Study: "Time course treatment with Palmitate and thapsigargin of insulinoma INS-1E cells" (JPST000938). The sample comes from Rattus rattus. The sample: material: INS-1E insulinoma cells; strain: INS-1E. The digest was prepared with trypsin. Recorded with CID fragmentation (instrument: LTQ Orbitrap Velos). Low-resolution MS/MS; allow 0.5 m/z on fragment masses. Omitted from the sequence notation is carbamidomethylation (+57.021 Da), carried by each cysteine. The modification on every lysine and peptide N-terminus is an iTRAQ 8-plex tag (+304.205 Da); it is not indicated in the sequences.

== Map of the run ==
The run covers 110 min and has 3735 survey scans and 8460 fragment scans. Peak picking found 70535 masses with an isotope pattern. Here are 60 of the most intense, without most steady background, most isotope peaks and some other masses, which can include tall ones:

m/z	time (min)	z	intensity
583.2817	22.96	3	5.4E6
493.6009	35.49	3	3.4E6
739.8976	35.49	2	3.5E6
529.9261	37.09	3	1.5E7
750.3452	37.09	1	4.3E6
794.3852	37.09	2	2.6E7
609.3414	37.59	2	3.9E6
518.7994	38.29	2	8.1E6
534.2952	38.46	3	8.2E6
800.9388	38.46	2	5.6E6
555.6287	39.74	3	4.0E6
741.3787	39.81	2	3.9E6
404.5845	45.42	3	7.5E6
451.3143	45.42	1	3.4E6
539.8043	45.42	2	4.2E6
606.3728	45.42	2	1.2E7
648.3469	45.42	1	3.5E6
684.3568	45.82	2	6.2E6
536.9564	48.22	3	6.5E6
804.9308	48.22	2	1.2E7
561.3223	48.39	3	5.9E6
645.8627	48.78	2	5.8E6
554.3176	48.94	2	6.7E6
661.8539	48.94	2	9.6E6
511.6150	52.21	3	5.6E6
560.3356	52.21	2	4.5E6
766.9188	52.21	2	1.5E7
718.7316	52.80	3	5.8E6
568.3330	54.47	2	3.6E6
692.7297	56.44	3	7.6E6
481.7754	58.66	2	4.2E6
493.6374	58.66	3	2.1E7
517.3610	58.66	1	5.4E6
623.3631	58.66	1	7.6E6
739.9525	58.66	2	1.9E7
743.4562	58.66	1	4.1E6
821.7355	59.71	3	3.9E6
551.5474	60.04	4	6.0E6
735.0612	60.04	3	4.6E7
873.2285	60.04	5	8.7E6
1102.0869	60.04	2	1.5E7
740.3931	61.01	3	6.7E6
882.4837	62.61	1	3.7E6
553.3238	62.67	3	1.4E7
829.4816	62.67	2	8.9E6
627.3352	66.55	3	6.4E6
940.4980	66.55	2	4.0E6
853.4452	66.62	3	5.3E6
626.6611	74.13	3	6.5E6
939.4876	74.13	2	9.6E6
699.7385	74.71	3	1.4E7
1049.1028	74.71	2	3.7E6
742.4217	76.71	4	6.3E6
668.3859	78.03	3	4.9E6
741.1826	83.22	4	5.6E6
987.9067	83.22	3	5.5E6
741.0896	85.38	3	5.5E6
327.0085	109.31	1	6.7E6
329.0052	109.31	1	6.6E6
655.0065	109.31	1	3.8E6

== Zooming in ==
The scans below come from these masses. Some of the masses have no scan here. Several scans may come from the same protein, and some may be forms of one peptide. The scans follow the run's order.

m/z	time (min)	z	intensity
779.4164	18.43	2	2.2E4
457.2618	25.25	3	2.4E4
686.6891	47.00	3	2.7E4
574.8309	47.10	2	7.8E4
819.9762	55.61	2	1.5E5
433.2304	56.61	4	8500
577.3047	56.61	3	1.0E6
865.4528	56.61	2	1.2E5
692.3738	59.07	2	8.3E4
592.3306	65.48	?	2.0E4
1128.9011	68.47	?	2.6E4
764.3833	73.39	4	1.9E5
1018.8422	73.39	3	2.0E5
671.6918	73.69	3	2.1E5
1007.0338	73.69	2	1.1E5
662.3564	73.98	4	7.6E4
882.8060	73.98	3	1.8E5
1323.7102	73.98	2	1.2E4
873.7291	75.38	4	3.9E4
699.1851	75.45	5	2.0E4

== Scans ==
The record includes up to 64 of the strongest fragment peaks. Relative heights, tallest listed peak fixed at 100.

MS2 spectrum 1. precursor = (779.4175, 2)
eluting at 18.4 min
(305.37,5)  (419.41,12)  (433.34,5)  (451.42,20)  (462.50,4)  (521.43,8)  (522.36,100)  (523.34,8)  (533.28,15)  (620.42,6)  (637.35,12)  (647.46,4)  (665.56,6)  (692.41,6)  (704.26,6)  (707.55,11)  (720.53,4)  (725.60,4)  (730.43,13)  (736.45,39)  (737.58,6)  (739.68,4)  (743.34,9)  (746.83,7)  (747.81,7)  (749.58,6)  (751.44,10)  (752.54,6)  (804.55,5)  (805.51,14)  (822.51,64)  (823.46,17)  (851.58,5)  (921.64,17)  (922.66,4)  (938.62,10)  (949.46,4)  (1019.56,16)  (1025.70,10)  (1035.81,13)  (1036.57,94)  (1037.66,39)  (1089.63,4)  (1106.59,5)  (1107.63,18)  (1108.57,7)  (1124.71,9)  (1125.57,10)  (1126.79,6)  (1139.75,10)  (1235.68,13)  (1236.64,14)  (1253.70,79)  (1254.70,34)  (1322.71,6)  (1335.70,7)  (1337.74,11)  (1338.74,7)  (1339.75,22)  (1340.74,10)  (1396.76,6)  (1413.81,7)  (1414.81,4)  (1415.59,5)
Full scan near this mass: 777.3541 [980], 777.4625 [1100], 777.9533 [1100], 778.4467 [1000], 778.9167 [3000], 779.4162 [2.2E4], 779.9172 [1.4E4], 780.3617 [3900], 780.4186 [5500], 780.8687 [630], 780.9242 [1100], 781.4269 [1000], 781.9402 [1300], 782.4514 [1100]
Sequences that fit:
1. NNSSDVDAK (confidence 99%)
Source protein: Cap binding complex dependent translation initiation factor (Ctif, D3ZD47, Rattus norvegicus)
Peak identities:
419.41 → b1
433.34 → y1-H2O
451.42 → y1
522.36 → y2
523.34 → y2 13C
533.28 → b2
637.35 → y3
707.55 → b4
736.45 → y4
737.58 → y4 13C
804.55 → b5-H2O
805.51 → b5-NH3
822.51 → b5
823.46 → b5 13C
851.58 → y5
921.64 → b6
922.66 → b6 13C
938.62 → y6
1019.56 → b7-NH3
1025.70 → y7
1036.57 → b7
1037.66 → b7 13C
1089.63 → b8-H2O
1107.63 → b8
1108.57 → b8 13C
1139.75 → y8

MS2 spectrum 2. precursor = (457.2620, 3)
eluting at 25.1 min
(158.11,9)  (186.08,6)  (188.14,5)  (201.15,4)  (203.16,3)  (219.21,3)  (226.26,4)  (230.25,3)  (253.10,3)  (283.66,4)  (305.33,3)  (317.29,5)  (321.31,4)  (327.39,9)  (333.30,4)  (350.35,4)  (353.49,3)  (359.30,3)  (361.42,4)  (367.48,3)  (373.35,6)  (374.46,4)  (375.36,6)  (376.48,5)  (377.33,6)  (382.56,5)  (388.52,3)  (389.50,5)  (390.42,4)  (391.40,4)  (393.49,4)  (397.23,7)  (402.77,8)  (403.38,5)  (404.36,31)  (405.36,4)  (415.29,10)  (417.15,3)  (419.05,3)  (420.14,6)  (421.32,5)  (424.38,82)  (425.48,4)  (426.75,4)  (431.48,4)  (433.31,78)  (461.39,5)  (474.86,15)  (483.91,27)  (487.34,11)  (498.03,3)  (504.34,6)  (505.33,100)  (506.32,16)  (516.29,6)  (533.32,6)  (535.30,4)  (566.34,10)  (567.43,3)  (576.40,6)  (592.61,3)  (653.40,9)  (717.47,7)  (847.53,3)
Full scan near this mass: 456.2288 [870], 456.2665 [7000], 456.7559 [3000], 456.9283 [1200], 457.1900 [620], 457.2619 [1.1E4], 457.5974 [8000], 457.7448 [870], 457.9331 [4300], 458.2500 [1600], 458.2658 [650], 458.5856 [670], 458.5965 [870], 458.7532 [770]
Sequences that fit:
1. VTPDSDK (confidence 60%)
Source protein: Filamin B (Flnb, A0A0G2JXT8, Rattus norvegicus), if the peptide is right
Peak identities:
327.39 → y3^2
404.36 → b1
405.36 → b1 13C
424.38 → y5-H2O^2
433.31 → y5^2 or y1-H2O
474.86 → y6-H2O^2
483.91 → y6^2
487.34 → b2-H2O
505.33 → b2
506.32 → b2 13C
566.34 → y2
567.43 → y2 13C
653.40 → y3
717.47 → b4

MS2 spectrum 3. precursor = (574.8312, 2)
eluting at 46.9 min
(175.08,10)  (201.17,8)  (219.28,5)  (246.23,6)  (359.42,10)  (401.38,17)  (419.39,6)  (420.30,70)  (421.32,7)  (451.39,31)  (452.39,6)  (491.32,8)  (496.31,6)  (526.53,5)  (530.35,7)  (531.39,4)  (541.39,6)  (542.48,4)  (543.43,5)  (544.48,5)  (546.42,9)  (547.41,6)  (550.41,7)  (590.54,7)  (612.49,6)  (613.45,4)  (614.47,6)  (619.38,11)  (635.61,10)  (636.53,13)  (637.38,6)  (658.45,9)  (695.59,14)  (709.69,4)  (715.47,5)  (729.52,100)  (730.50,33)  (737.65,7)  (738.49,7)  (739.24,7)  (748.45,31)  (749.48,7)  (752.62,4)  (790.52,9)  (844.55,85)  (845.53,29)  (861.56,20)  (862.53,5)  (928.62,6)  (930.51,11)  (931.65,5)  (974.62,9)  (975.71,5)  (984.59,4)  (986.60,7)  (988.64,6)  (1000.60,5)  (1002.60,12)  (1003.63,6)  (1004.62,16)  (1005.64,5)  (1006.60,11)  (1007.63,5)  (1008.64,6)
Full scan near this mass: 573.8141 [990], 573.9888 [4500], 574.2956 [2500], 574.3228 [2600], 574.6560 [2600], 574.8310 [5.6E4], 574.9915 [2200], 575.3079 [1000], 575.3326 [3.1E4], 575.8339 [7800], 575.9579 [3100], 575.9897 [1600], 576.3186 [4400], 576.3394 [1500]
Sequences that fit:
1. DAQEILR (confidence 45%)
2. DAQELLR (confidence 25%)
3. DAQEIIR (confidence 25%)
These differ only by I and L, which have the same mass.
Source protein: Small G protein signaling modulator 2 (Sgsm2, A0A0U1RS33, Rattus norvegicus)
Peak identities for the leading candidate:
175.08 → y1
401.38 → y3
420.30 → b1
421.32 → b1 13C
491.32 → b2
530.35 → y4
619.38 → b3
658.45 → y5
729.52 → y6
730.50 → y6 13C
748.45 → b4
749.48 → b4 13C
844.55 → b5-NH3
845.53 → b5-NH3 13C
861.56 → b5
862.53 → b5 13C
974.62 → b6
975.71 → b6 13C

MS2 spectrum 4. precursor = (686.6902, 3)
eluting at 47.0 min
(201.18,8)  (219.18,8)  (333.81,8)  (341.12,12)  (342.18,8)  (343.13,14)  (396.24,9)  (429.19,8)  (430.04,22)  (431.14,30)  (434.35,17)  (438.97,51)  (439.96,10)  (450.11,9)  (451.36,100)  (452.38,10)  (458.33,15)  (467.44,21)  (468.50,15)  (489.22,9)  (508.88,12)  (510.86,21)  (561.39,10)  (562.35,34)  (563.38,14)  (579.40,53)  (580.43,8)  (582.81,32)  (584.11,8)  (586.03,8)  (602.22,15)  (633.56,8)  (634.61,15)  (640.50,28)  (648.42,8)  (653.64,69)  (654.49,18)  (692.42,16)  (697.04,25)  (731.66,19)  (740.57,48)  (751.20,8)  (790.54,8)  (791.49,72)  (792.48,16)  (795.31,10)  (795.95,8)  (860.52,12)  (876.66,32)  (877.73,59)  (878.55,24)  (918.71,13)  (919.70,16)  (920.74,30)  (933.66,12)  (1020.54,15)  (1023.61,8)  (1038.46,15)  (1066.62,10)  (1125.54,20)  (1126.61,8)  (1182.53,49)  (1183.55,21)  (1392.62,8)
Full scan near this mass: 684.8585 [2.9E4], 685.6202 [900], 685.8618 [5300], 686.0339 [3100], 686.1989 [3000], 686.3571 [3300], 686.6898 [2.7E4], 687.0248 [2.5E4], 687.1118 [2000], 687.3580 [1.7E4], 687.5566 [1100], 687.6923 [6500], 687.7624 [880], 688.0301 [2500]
Sequences that fit:
1. EEEVSCSGPLSQK (confidence 99%)
Source protein: Anaphase-promoting complex subunit 5 (Anapc5, A1L1K3, Rattus norvegicus)
Peak identities:
333.81 → y3^2
396.24 → b4^2
434.35 → b1
438.97 → y5^2
451.36 → y1
452.38 → y1 13C
458.33 → y6-H2O^2
467.44 → y6^2
510.86 → y7^2 or b6-H2O^2
561.39 → y2-H2O
579.40 → y2
580.43 → y2 13C
582.81 → b8-H2O^2
634.61 → y9^2
640.50 → b9^2
648.42 → y3-H2O
692.42 → b3
697.04 → b10^2
731.66 → b11-H2O^2
740.57 → b11^2
791.49 → b4
792.48 → b4 13C
860.52 → b5-H2O
876.66 → y5
933.66 → y6
1020.54 → b6-H2O or y7
1038.46 → b6
1125.54 → b7
1126.61 → b7 13C
1182.53 → b8
1183.55 → b8 13C
1392.62 → b10

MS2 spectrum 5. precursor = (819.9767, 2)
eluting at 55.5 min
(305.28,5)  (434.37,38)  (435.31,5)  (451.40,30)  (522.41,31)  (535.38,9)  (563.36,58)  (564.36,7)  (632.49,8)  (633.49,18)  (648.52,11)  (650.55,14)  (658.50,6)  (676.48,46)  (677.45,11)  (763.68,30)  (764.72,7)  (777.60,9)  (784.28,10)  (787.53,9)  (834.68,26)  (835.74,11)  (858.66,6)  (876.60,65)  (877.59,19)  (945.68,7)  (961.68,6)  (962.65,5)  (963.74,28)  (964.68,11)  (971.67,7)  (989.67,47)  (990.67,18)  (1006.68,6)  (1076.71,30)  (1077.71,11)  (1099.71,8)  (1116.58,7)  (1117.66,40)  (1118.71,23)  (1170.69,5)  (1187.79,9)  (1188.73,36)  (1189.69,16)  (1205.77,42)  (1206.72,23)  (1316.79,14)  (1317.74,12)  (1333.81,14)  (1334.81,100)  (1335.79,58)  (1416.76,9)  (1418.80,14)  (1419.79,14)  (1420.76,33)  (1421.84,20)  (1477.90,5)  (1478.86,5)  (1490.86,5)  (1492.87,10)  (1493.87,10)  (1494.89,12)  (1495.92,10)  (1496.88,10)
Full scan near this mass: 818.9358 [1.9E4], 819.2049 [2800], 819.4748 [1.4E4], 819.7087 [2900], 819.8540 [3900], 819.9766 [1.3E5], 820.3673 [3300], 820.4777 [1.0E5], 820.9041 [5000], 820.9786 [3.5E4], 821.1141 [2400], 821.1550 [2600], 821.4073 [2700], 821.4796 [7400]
Sequences that fit:
1. EELEALQAK (confidence 99%)
Source protein: Exostosin glycosyltransferase 2 (Ext2, A0A0G2KAH7, Rattus norvegicus)
Peak identities:
434.37 → b1
435.31 → b1 13C
451.40 → y1
522.41 → y2
535.38 → a2
563.36 → b2
564.36 → b2 13C
632.49 → y3-H2O
633.49 → y3-NH3
648.52 → a3
650.55 → y3
658.50 → b3-H2O
676.48 → b3
677.45 → b3 13C
763.68 → y4
764.72 → y4 13C
787.53 → b4-H2O
834.68 → y5
835.74 → y5 13C
858.66 → b5-H2O
876.60 → b5
877.59 → b5 13C
945.68 → y6-H2O
961.68 → a6
963.74 → y6
964.68 → y6 13C
971.67 → b6-H2O
989.67 → b6
990.67 → b6 13C
1076.71 → y7
1077.71 → y7 13C
1099.71 → b7-H2O
1117.66 → b7
1118.71 → b7 13C
1170.69 → b8-H2O
1187.79 → y8-H2O
1188.73 → b8
1189.69 → b8 13C
1205.77 → y8
1206.72 → y8 13C

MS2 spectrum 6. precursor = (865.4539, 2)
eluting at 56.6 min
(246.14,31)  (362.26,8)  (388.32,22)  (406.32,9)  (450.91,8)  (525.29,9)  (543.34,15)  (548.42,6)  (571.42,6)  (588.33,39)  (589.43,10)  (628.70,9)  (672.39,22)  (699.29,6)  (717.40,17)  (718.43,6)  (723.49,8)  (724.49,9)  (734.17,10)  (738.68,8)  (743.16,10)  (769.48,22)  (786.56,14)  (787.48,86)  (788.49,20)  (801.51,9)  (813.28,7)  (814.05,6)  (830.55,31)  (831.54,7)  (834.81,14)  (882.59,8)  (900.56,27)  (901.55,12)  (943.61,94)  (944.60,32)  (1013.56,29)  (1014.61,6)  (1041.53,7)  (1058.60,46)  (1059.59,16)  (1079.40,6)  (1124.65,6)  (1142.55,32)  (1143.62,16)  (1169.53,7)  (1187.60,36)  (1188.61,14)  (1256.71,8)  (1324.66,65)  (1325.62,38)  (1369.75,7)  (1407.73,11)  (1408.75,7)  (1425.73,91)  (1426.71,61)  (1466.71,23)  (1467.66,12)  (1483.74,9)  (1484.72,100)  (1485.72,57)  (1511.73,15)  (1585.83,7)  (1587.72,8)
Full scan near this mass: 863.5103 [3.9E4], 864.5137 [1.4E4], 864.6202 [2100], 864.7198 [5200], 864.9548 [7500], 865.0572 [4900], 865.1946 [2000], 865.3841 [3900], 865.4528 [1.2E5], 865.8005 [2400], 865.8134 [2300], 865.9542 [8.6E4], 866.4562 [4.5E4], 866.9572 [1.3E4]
Sequences that fit:
1. THEDILENLDAR (confidence 99%)
Source protein: 3-mercaptopyruvate sulfurtransferase (Mpst, P97532, Rattus norvegicus)
Peak identities:
246.14 → y2
406.32 → b1
525.29 → b2-H2O
543.34 → b2
571.42 → y5-NH3
588.33 → y5
589.43 → y5 13C
672.39 → b3
699.29 → y6-H2O
717.40 → y6
718.43 → y6 13C
743.16 → b10^2
769.48 → b4-H2O
787.48 → b4
788.49 → b4 13C
813.28 → y7-NH3
830.55 → y7
831.54 → y7 13C
882.59 → b5-H2O
900.56 → b5
901.55 → b5 13C
943.61 → y8
944.60 → y8 13C
1013.56 → b6
1014.61 → b6 13C
1041.53 → y9-NH3
1058.60 → y9
1059.59 → y9 13C
1124.65 → b7-H2O
1142.55 → b7
1143.62 → b7 13C
1169.53 → y10-H2O
1187.60 → y10
1188.61 → y10 13C
1256.71 → b8
1324.66 → y11
1325.62 → y11 13C
1369.75 → b9
1466.71 → b10-H2O
1467.66 → b10-H2O 13C
1484.72 → b10
1485.72 → b10 13C

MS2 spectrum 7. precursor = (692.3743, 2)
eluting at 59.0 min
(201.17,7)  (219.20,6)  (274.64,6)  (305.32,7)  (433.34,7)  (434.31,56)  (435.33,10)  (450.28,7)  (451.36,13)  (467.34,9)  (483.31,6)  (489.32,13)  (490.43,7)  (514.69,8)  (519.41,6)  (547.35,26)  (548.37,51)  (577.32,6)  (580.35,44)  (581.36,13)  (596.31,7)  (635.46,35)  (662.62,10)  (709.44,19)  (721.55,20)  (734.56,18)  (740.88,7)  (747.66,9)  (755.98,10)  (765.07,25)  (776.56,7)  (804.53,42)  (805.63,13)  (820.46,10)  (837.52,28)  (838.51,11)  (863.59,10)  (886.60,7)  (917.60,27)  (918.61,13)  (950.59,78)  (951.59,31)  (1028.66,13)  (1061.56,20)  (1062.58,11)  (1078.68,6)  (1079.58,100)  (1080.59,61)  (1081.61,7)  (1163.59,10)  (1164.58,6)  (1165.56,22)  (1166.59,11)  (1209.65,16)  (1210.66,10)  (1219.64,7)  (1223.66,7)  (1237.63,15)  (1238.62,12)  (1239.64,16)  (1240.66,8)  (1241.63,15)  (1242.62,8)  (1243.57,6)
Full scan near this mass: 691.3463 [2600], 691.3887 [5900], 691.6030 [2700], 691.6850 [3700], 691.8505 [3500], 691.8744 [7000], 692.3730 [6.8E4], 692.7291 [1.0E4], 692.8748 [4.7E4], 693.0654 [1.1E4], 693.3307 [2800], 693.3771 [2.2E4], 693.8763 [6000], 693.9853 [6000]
Sequences that fit:
1. ELQELYER (confidence 99%)
Source protein: Serine/threonine-protein kinase WNK3 (Wnk3, A0A1W2Q671, Rattus norvegicus)
Peak identities:
434.31 → b1
435.33 → b1 13C
450.28 → y3-NH3
467.34 → y3
519.41 → a2
547.35 → b2
580.35 → y4
581.36 → y4 13C
709.44 → y5
776.56 → a4
804.53 → b4
805.63 → b4 13C
820.46 → y6-NH3
837.52 → y6
838.51 → y6 13C
917.60 → b5
918.61 → b5 13C
950.59 → y7
951.59 → y7 13C
1209.65 → b7
1210.66 → b7 13C

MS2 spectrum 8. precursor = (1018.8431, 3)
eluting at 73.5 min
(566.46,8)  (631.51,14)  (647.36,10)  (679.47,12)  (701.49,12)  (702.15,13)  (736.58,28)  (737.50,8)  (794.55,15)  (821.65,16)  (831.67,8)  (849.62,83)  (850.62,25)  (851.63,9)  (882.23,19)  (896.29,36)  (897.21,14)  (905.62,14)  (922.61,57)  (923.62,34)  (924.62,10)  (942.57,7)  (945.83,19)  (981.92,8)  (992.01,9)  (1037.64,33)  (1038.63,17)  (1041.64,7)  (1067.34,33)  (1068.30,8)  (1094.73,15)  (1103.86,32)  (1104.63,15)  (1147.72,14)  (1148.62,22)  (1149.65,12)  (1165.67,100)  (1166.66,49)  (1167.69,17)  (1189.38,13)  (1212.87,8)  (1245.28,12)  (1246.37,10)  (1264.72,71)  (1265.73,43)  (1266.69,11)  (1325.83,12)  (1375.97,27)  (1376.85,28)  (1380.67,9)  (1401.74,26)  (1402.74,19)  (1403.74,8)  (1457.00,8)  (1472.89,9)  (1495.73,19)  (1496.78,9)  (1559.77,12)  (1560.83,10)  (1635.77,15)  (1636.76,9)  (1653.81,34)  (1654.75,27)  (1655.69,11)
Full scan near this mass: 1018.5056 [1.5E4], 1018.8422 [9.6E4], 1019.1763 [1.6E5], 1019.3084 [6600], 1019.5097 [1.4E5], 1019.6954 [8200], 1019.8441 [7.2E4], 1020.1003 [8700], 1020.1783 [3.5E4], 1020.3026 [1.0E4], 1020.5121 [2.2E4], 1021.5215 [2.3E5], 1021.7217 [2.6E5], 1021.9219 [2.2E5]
Sequences that fit:
1. TCIGLPFSAEDSAHVQDQYTLLER (confidence 99%)
Source protein: Spermatogenesis-defective protein 39 homolog (Vipas39, Q5PQN6, Rattus norvegicus)
Peak identities:
566.46 → b2
631.51 → y5
679.47 → b3
701.49 → y11^2
736.58 → b4
737.50 → b4 13C
794.55 → y6
831.67 → b5-H2O
849.62 → b5
850.62 → b5 13C
896.29 → b14^2
905.62 → y7-NH3
922.61 → y7
923.62 → y7 13C
945.83 → b15^2
981.92 → y17^2
1037.64 → y8
1038.63 → y8 13C
1067.34 → b17^2
1094.73 → y19-H2O^2
1103.86 → y19^2
1147.72 → y9-H2O
1148.62 → y9-NH3
1149.65 → y9-NH3 13C
1165.67 → y9
1166.66 → y9 13C
1212.87 → b19^2
1245.28 → y22^2
1264.72 → y10
1265.73 → y10 13C
1380.67 → b10
1401.74 → y11
1402.74 → y11 13C
1472.89 → y12
1495.73 → b11
1496.78 → b11 13C
1559.77 → y13
1560.83 → y13 13C
1653.81 → b13
1654.75 → b13 13C

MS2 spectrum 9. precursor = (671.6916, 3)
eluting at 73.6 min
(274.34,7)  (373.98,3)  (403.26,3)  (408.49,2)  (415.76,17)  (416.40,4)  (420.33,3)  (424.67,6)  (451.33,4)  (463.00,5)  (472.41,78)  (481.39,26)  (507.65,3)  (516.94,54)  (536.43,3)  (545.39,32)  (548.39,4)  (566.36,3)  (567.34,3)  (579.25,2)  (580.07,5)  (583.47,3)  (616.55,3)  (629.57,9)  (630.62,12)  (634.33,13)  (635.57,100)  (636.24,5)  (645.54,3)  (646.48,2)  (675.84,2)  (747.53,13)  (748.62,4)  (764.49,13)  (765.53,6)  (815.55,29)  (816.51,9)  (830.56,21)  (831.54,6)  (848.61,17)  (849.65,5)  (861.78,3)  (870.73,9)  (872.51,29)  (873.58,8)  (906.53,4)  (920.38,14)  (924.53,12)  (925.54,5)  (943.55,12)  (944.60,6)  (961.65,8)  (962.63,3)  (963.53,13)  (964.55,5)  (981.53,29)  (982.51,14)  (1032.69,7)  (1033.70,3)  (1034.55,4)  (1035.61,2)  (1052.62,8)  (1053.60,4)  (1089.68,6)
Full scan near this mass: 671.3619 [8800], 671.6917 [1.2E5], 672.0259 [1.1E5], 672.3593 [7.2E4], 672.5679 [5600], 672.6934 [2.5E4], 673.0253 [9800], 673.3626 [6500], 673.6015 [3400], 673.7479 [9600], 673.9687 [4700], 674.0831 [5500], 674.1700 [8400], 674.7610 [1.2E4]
Sequences that fit:
1. DTLLTLAGCTPYEVR (confidence 99%)
Source protein: Probable E3 ubiquitin-protein ligase IRF2BPL (Irf2bpl, Q5EIC4, Rattus norvegicus)
Peak identities:
274.34 → y2
403.26 → y3
420.33 → b1
463.00 → y7^2
481.39 → b6^2
516.94 → b7^2
536.43 → b8-H2O^2
545.39 → b8^2
548.39 → y4-H2O
566.36 → y4
583.47 → y10^2
747.53 → b4
748.62 → b4 13C
764.49 → y6
765.53 → y6 13C
830.56 → b5-H2O
831.54 → b5-H2O 13C
848.61 → b5
849.65 → b5 13C
870.73 → b13^2
906.53 → y7-H2O
920.38 → b14^2
924.53 → y7
925.54 → y7 13C
961.65 → b6
962.63 → b6 13C
963.53 → y8-H2O
981.53 → y8
982.51 → y8 13C
1032.69 → b7
1033.70 → b7 13C
1034.55 → y9-H2O
1035.61 → y9-H2O 13C
1052.62 → y9
1053.60 → y9 13C
1089.68 → b8

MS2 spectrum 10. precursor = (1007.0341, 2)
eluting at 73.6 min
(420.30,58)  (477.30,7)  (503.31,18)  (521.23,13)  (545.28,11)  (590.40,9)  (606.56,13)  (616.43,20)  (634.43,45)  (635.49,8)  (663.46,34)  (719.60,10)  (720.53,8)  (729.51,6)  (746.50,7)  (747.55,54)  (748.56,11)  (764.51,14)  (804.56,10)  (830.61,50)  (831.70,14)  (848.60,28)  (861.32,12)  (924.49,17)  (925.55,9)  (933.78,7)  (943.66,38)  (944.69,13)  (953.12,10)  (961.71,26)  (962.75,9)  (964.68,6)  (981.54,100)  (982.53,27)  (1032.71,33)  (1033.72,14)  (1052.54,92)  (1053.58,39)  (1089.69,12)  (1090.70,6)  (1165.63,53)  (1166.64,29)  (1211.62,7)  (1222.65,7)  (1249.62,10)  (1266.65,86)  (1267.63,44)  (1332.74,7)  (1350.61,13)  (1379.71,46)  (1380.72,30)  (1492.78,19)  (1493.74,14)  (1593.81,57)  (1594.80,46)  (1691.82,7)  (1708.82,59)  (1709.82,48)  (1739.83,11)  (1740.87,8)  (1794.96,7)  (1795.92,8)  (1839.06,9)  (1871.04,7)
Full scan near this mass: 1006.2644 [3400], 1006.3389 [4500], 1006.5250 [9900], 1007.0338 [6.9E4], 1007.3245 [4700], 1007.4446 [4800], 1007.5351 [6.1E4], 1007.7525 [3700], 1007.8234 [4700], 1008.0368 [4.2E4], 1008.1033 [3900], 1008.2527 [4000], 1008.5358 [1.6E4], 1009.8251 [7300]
The same neutral mass as scan 9, at another charge and at about the same time. Shared peaks include that scan's b5, b6, b7, b8, y6, y7, y8 and y9.
Sequences that fit:
1. DTLLTLAGCTPYEVR (confidence 99%)
Source protein: Probable E3 ubiquitin-protein ligase IRF2BPL (Irf2bpl, Q5EIC4, Rattus norvegicus)
Peak identities:
420.30 → b1
503.31 → b2-H2O
521.23 → b2
606.56 → a3
616.43 → b3-H2O
634.43 → b3
635.49 → b3 13C
663.46 → y5
719.60 → a4
729.51 → b4-H2O
746.50 → y6-H2O
747.55 → b4
748.56 → b4 13C
764.51 → y6
830.61 → b5-H2O
831.70 → b5-H2O 13C
848.60 → b5
924.49 → y7
925.55 → y7 13C
933.78 → a6
943.66 → b6-H2O
944.69 → b6-H2O 13C
961.71 → b6
962.75 → b6 13C
964.68 → y8-NH3
981.54 → y8
982.53 → y8 13C
1032.71 → b7
1033.72 → b7 13C
1052.54 → y9
1053.58 → y9 13C
1089.69 → b8
1090.70 → b8 13C
1165.63 → y10
1166.64 → y10 13C
1249.62 → y11-NH3 or b9
1266.65 → y11
1267.63 → y11 13C
1332.74 → b10-H2O
1379.71 → y12
1380.72 → y12 13C
1492.78 → y13
1493.74 → y13 13C
1593.81 → y14
1594.80 → y14 13C
1739.83 → b13
1740.87 → b13 13C
1839.06 → b14

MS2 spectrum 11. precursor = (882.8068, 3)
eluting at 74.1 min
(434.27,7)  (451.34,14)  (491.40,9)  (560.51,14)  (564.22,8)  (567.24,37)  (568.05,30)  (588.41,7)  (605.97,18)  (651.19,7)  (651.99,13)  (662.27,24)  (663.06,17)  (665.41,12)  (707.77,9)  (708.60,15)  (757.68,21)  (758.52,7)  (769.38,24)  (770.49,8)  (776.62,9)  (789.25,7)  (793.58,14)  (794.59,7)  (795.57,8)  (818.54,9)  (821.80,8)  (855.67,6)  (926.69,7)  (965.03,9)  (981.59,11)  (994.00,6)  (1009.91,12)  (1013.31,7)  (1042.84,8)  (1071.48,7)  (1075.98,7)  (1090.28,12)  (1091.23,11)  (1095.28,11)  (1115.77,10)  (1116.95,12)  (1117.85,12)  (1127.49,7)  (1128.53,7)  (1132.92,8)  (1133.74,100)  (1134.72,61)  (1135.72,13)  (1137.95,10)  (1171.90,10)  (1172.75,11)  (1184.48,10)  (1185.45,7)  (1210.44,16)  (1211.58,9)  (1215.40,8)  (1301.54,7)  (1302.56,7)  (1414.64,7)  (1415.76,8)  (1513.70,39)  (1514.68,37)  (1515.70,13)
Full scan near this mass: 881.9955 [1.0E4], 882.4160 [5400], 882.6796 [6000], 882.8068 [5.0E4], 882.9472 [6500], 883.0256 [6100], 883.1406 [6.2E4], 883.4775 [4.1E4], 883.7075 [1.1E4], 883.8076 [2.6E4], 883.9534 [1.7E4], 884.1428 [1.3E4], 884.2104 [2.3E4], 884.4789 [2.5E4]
Sequences that fit:
1. ALVDDYCCLVPGSVQTLK (confidence 99%)
Source protein: RCG42534, isoform CRA_b (Ints15, A6K1L7, Rattus norvegicus)
Peak identities:
434.27 → y1-NH3
451.34 → y1
491.40 → b6^2
560.51 → a3
567.24 → y8^2
588.41 → b3
665.41 → y3
707.77 → b9^2
757.68 → b10^2
793.58 → y4
794.59 → y4 13C
818.54 → b5
981.59 → b6
1115.77 → y8-H2O
1133.74 → y8
1134.72 → y8 13C
1301.54 → b8
1302.56 → b8 13C
1414.64 → b9
1513.70 → b10
1514.68 → b10 13C

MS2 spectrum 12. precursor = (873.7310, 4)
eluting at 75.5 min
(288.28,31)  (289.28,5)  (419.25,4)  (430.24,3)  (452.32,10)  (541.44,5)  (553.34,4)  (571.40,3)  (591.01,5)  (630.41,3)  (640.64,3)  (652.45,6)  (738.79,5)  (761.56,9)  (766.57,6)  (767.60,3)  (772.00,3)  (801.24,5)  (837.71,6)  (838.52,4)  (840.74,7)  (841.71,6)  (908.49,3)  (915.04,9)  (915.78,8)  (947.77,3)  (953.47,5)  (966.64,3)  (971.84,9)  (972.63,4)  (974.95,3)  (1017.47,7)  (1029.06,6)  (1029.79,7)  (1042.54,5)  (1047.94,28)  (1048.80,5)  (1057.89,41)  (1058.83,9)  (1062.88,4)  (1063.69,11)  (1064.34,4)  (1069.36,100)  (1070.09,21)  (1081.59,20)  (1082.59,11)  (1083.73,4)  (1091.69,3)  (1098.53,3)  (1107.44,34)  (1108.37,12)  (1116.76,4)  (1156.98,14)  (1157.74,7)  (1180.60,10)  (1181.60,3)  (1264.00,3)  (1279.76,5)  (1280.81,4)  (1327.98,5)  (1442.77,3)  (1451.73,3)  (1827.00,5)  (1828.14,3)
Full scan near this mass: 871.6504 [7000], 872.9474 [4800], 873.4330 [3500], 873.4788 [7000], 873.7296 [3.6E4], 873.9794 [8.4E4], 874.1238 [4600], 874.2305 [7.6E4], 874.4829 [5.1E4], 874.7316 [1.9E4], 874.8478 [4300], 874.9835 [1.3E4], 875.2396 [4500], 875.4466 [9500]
Sequences that fit:
1. M[+15.9949]SINAEDVVVGDLVEVKGGDRIPADLR (confidence 99%)
Source protein: Sodium/potassium-transporting ATPase subunit alpha-1 (Atp1a1, P06685, Rattus norvegicus)
Peak identities:
288.28 → y2
452.32 → b1
553.34 → y5-H2O
571.40 → y5
652.45 → b3
766.57 → b4
767.60 → b4 13C
801.24 → y12^2
840.74 → y7
915.04 → y14^2
947.77 → y24^3
966.64 → b6
971.84 → y15^2
1029.06 → y16^2
1057.89 → y17^2
1069.36 → b25^3 or y10
1081.59 → b7
1082.59 → b7 13C
1107.44 → y18^2
1156.98 → y19^2
1180.60 → b8
1181.60 → b8 13C
1264.00 → y21^2
1279.76 → b9
1280.81 → b9 13C

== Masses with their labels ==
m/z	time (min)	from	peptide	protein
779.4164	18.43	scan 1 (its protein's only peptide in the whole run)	NNSSDVDAK	Ctif (rests on one peptide)
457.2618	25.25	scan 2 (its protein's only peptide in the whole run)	VTPDSDK (uncertain)	Flnb, if the peptide is right (rests on one peptide)
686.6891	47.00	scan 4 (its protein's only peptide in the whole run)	EEEVSCSGPLSQK	Anapc5 (rests on one peptide)
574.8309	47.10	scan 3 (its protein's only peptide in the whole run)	DAQEILR (I or L uncertain)	Sgsm2 (rests on one peptide)
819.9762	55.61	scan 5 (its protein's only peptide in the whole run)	EELEALQAK	Ext2 (rests on one peptide)
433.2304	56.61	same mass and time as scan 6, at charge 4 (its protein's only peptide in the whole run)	THEDILENLDAR	Mpst (rests on one peptide)
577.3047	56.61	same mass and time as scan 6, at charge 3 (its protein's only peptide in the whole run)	THEDILENLDAR	Mpst (rests on one peptide)
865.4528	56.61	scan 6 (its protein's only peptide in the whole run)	THEDILENLDAR	Mpst (rests on one peptide)
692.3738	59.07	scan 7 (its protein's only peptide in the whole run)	ELQELYER	Wnk3 (rests on one peptide)
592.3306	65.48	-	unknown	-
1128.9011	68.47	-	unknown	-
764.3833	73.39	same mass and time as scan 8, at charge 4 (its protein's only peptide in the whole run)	TCIGLPFSAEDSAHVQDQYTLLER	Vipas39 (rests on one peptide)
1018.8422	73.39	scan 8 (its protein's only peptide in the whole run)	TCIGLPFSAEDSAHVQDQYTLLER	Vipas39 (rests on one peptide)
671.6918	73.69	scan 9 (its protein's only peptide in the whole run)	DTLLTLAGCTPYEVR	Irf2bpl (rests on one peptide)
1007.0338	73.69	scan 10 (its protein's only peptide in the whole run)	DTLLTLAGCTPYEVR	Irf2bpl (rests on one peptide)
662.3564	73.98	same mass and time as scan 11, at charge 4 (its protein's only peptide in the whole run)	ALVDDYCCLVPGSVQTLK	Ints15 (rests on one peptide)
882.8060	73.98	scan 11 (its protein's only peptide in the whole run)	ALVDDYCCLVPGSVQTLK	Ints15 (rests on one peptide)
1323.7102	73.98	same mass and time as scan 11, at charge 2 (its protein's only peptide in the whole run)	ALVDDYCCLVPGSVQTLK	Ints15 (rests on one peptide)
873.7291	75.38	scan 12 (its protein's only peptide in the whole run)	M[+15.9949]SINAEDVVVGDLVEVKGGDRIPADLR	Atp1a1 (rests on one peptide)
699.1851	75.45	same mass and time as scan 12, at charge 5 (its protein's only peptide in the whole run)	M[+15.9949]SINAEDVVVGDLVEVKGGDRIPADLR	Atp1a1 (rests on one peptide)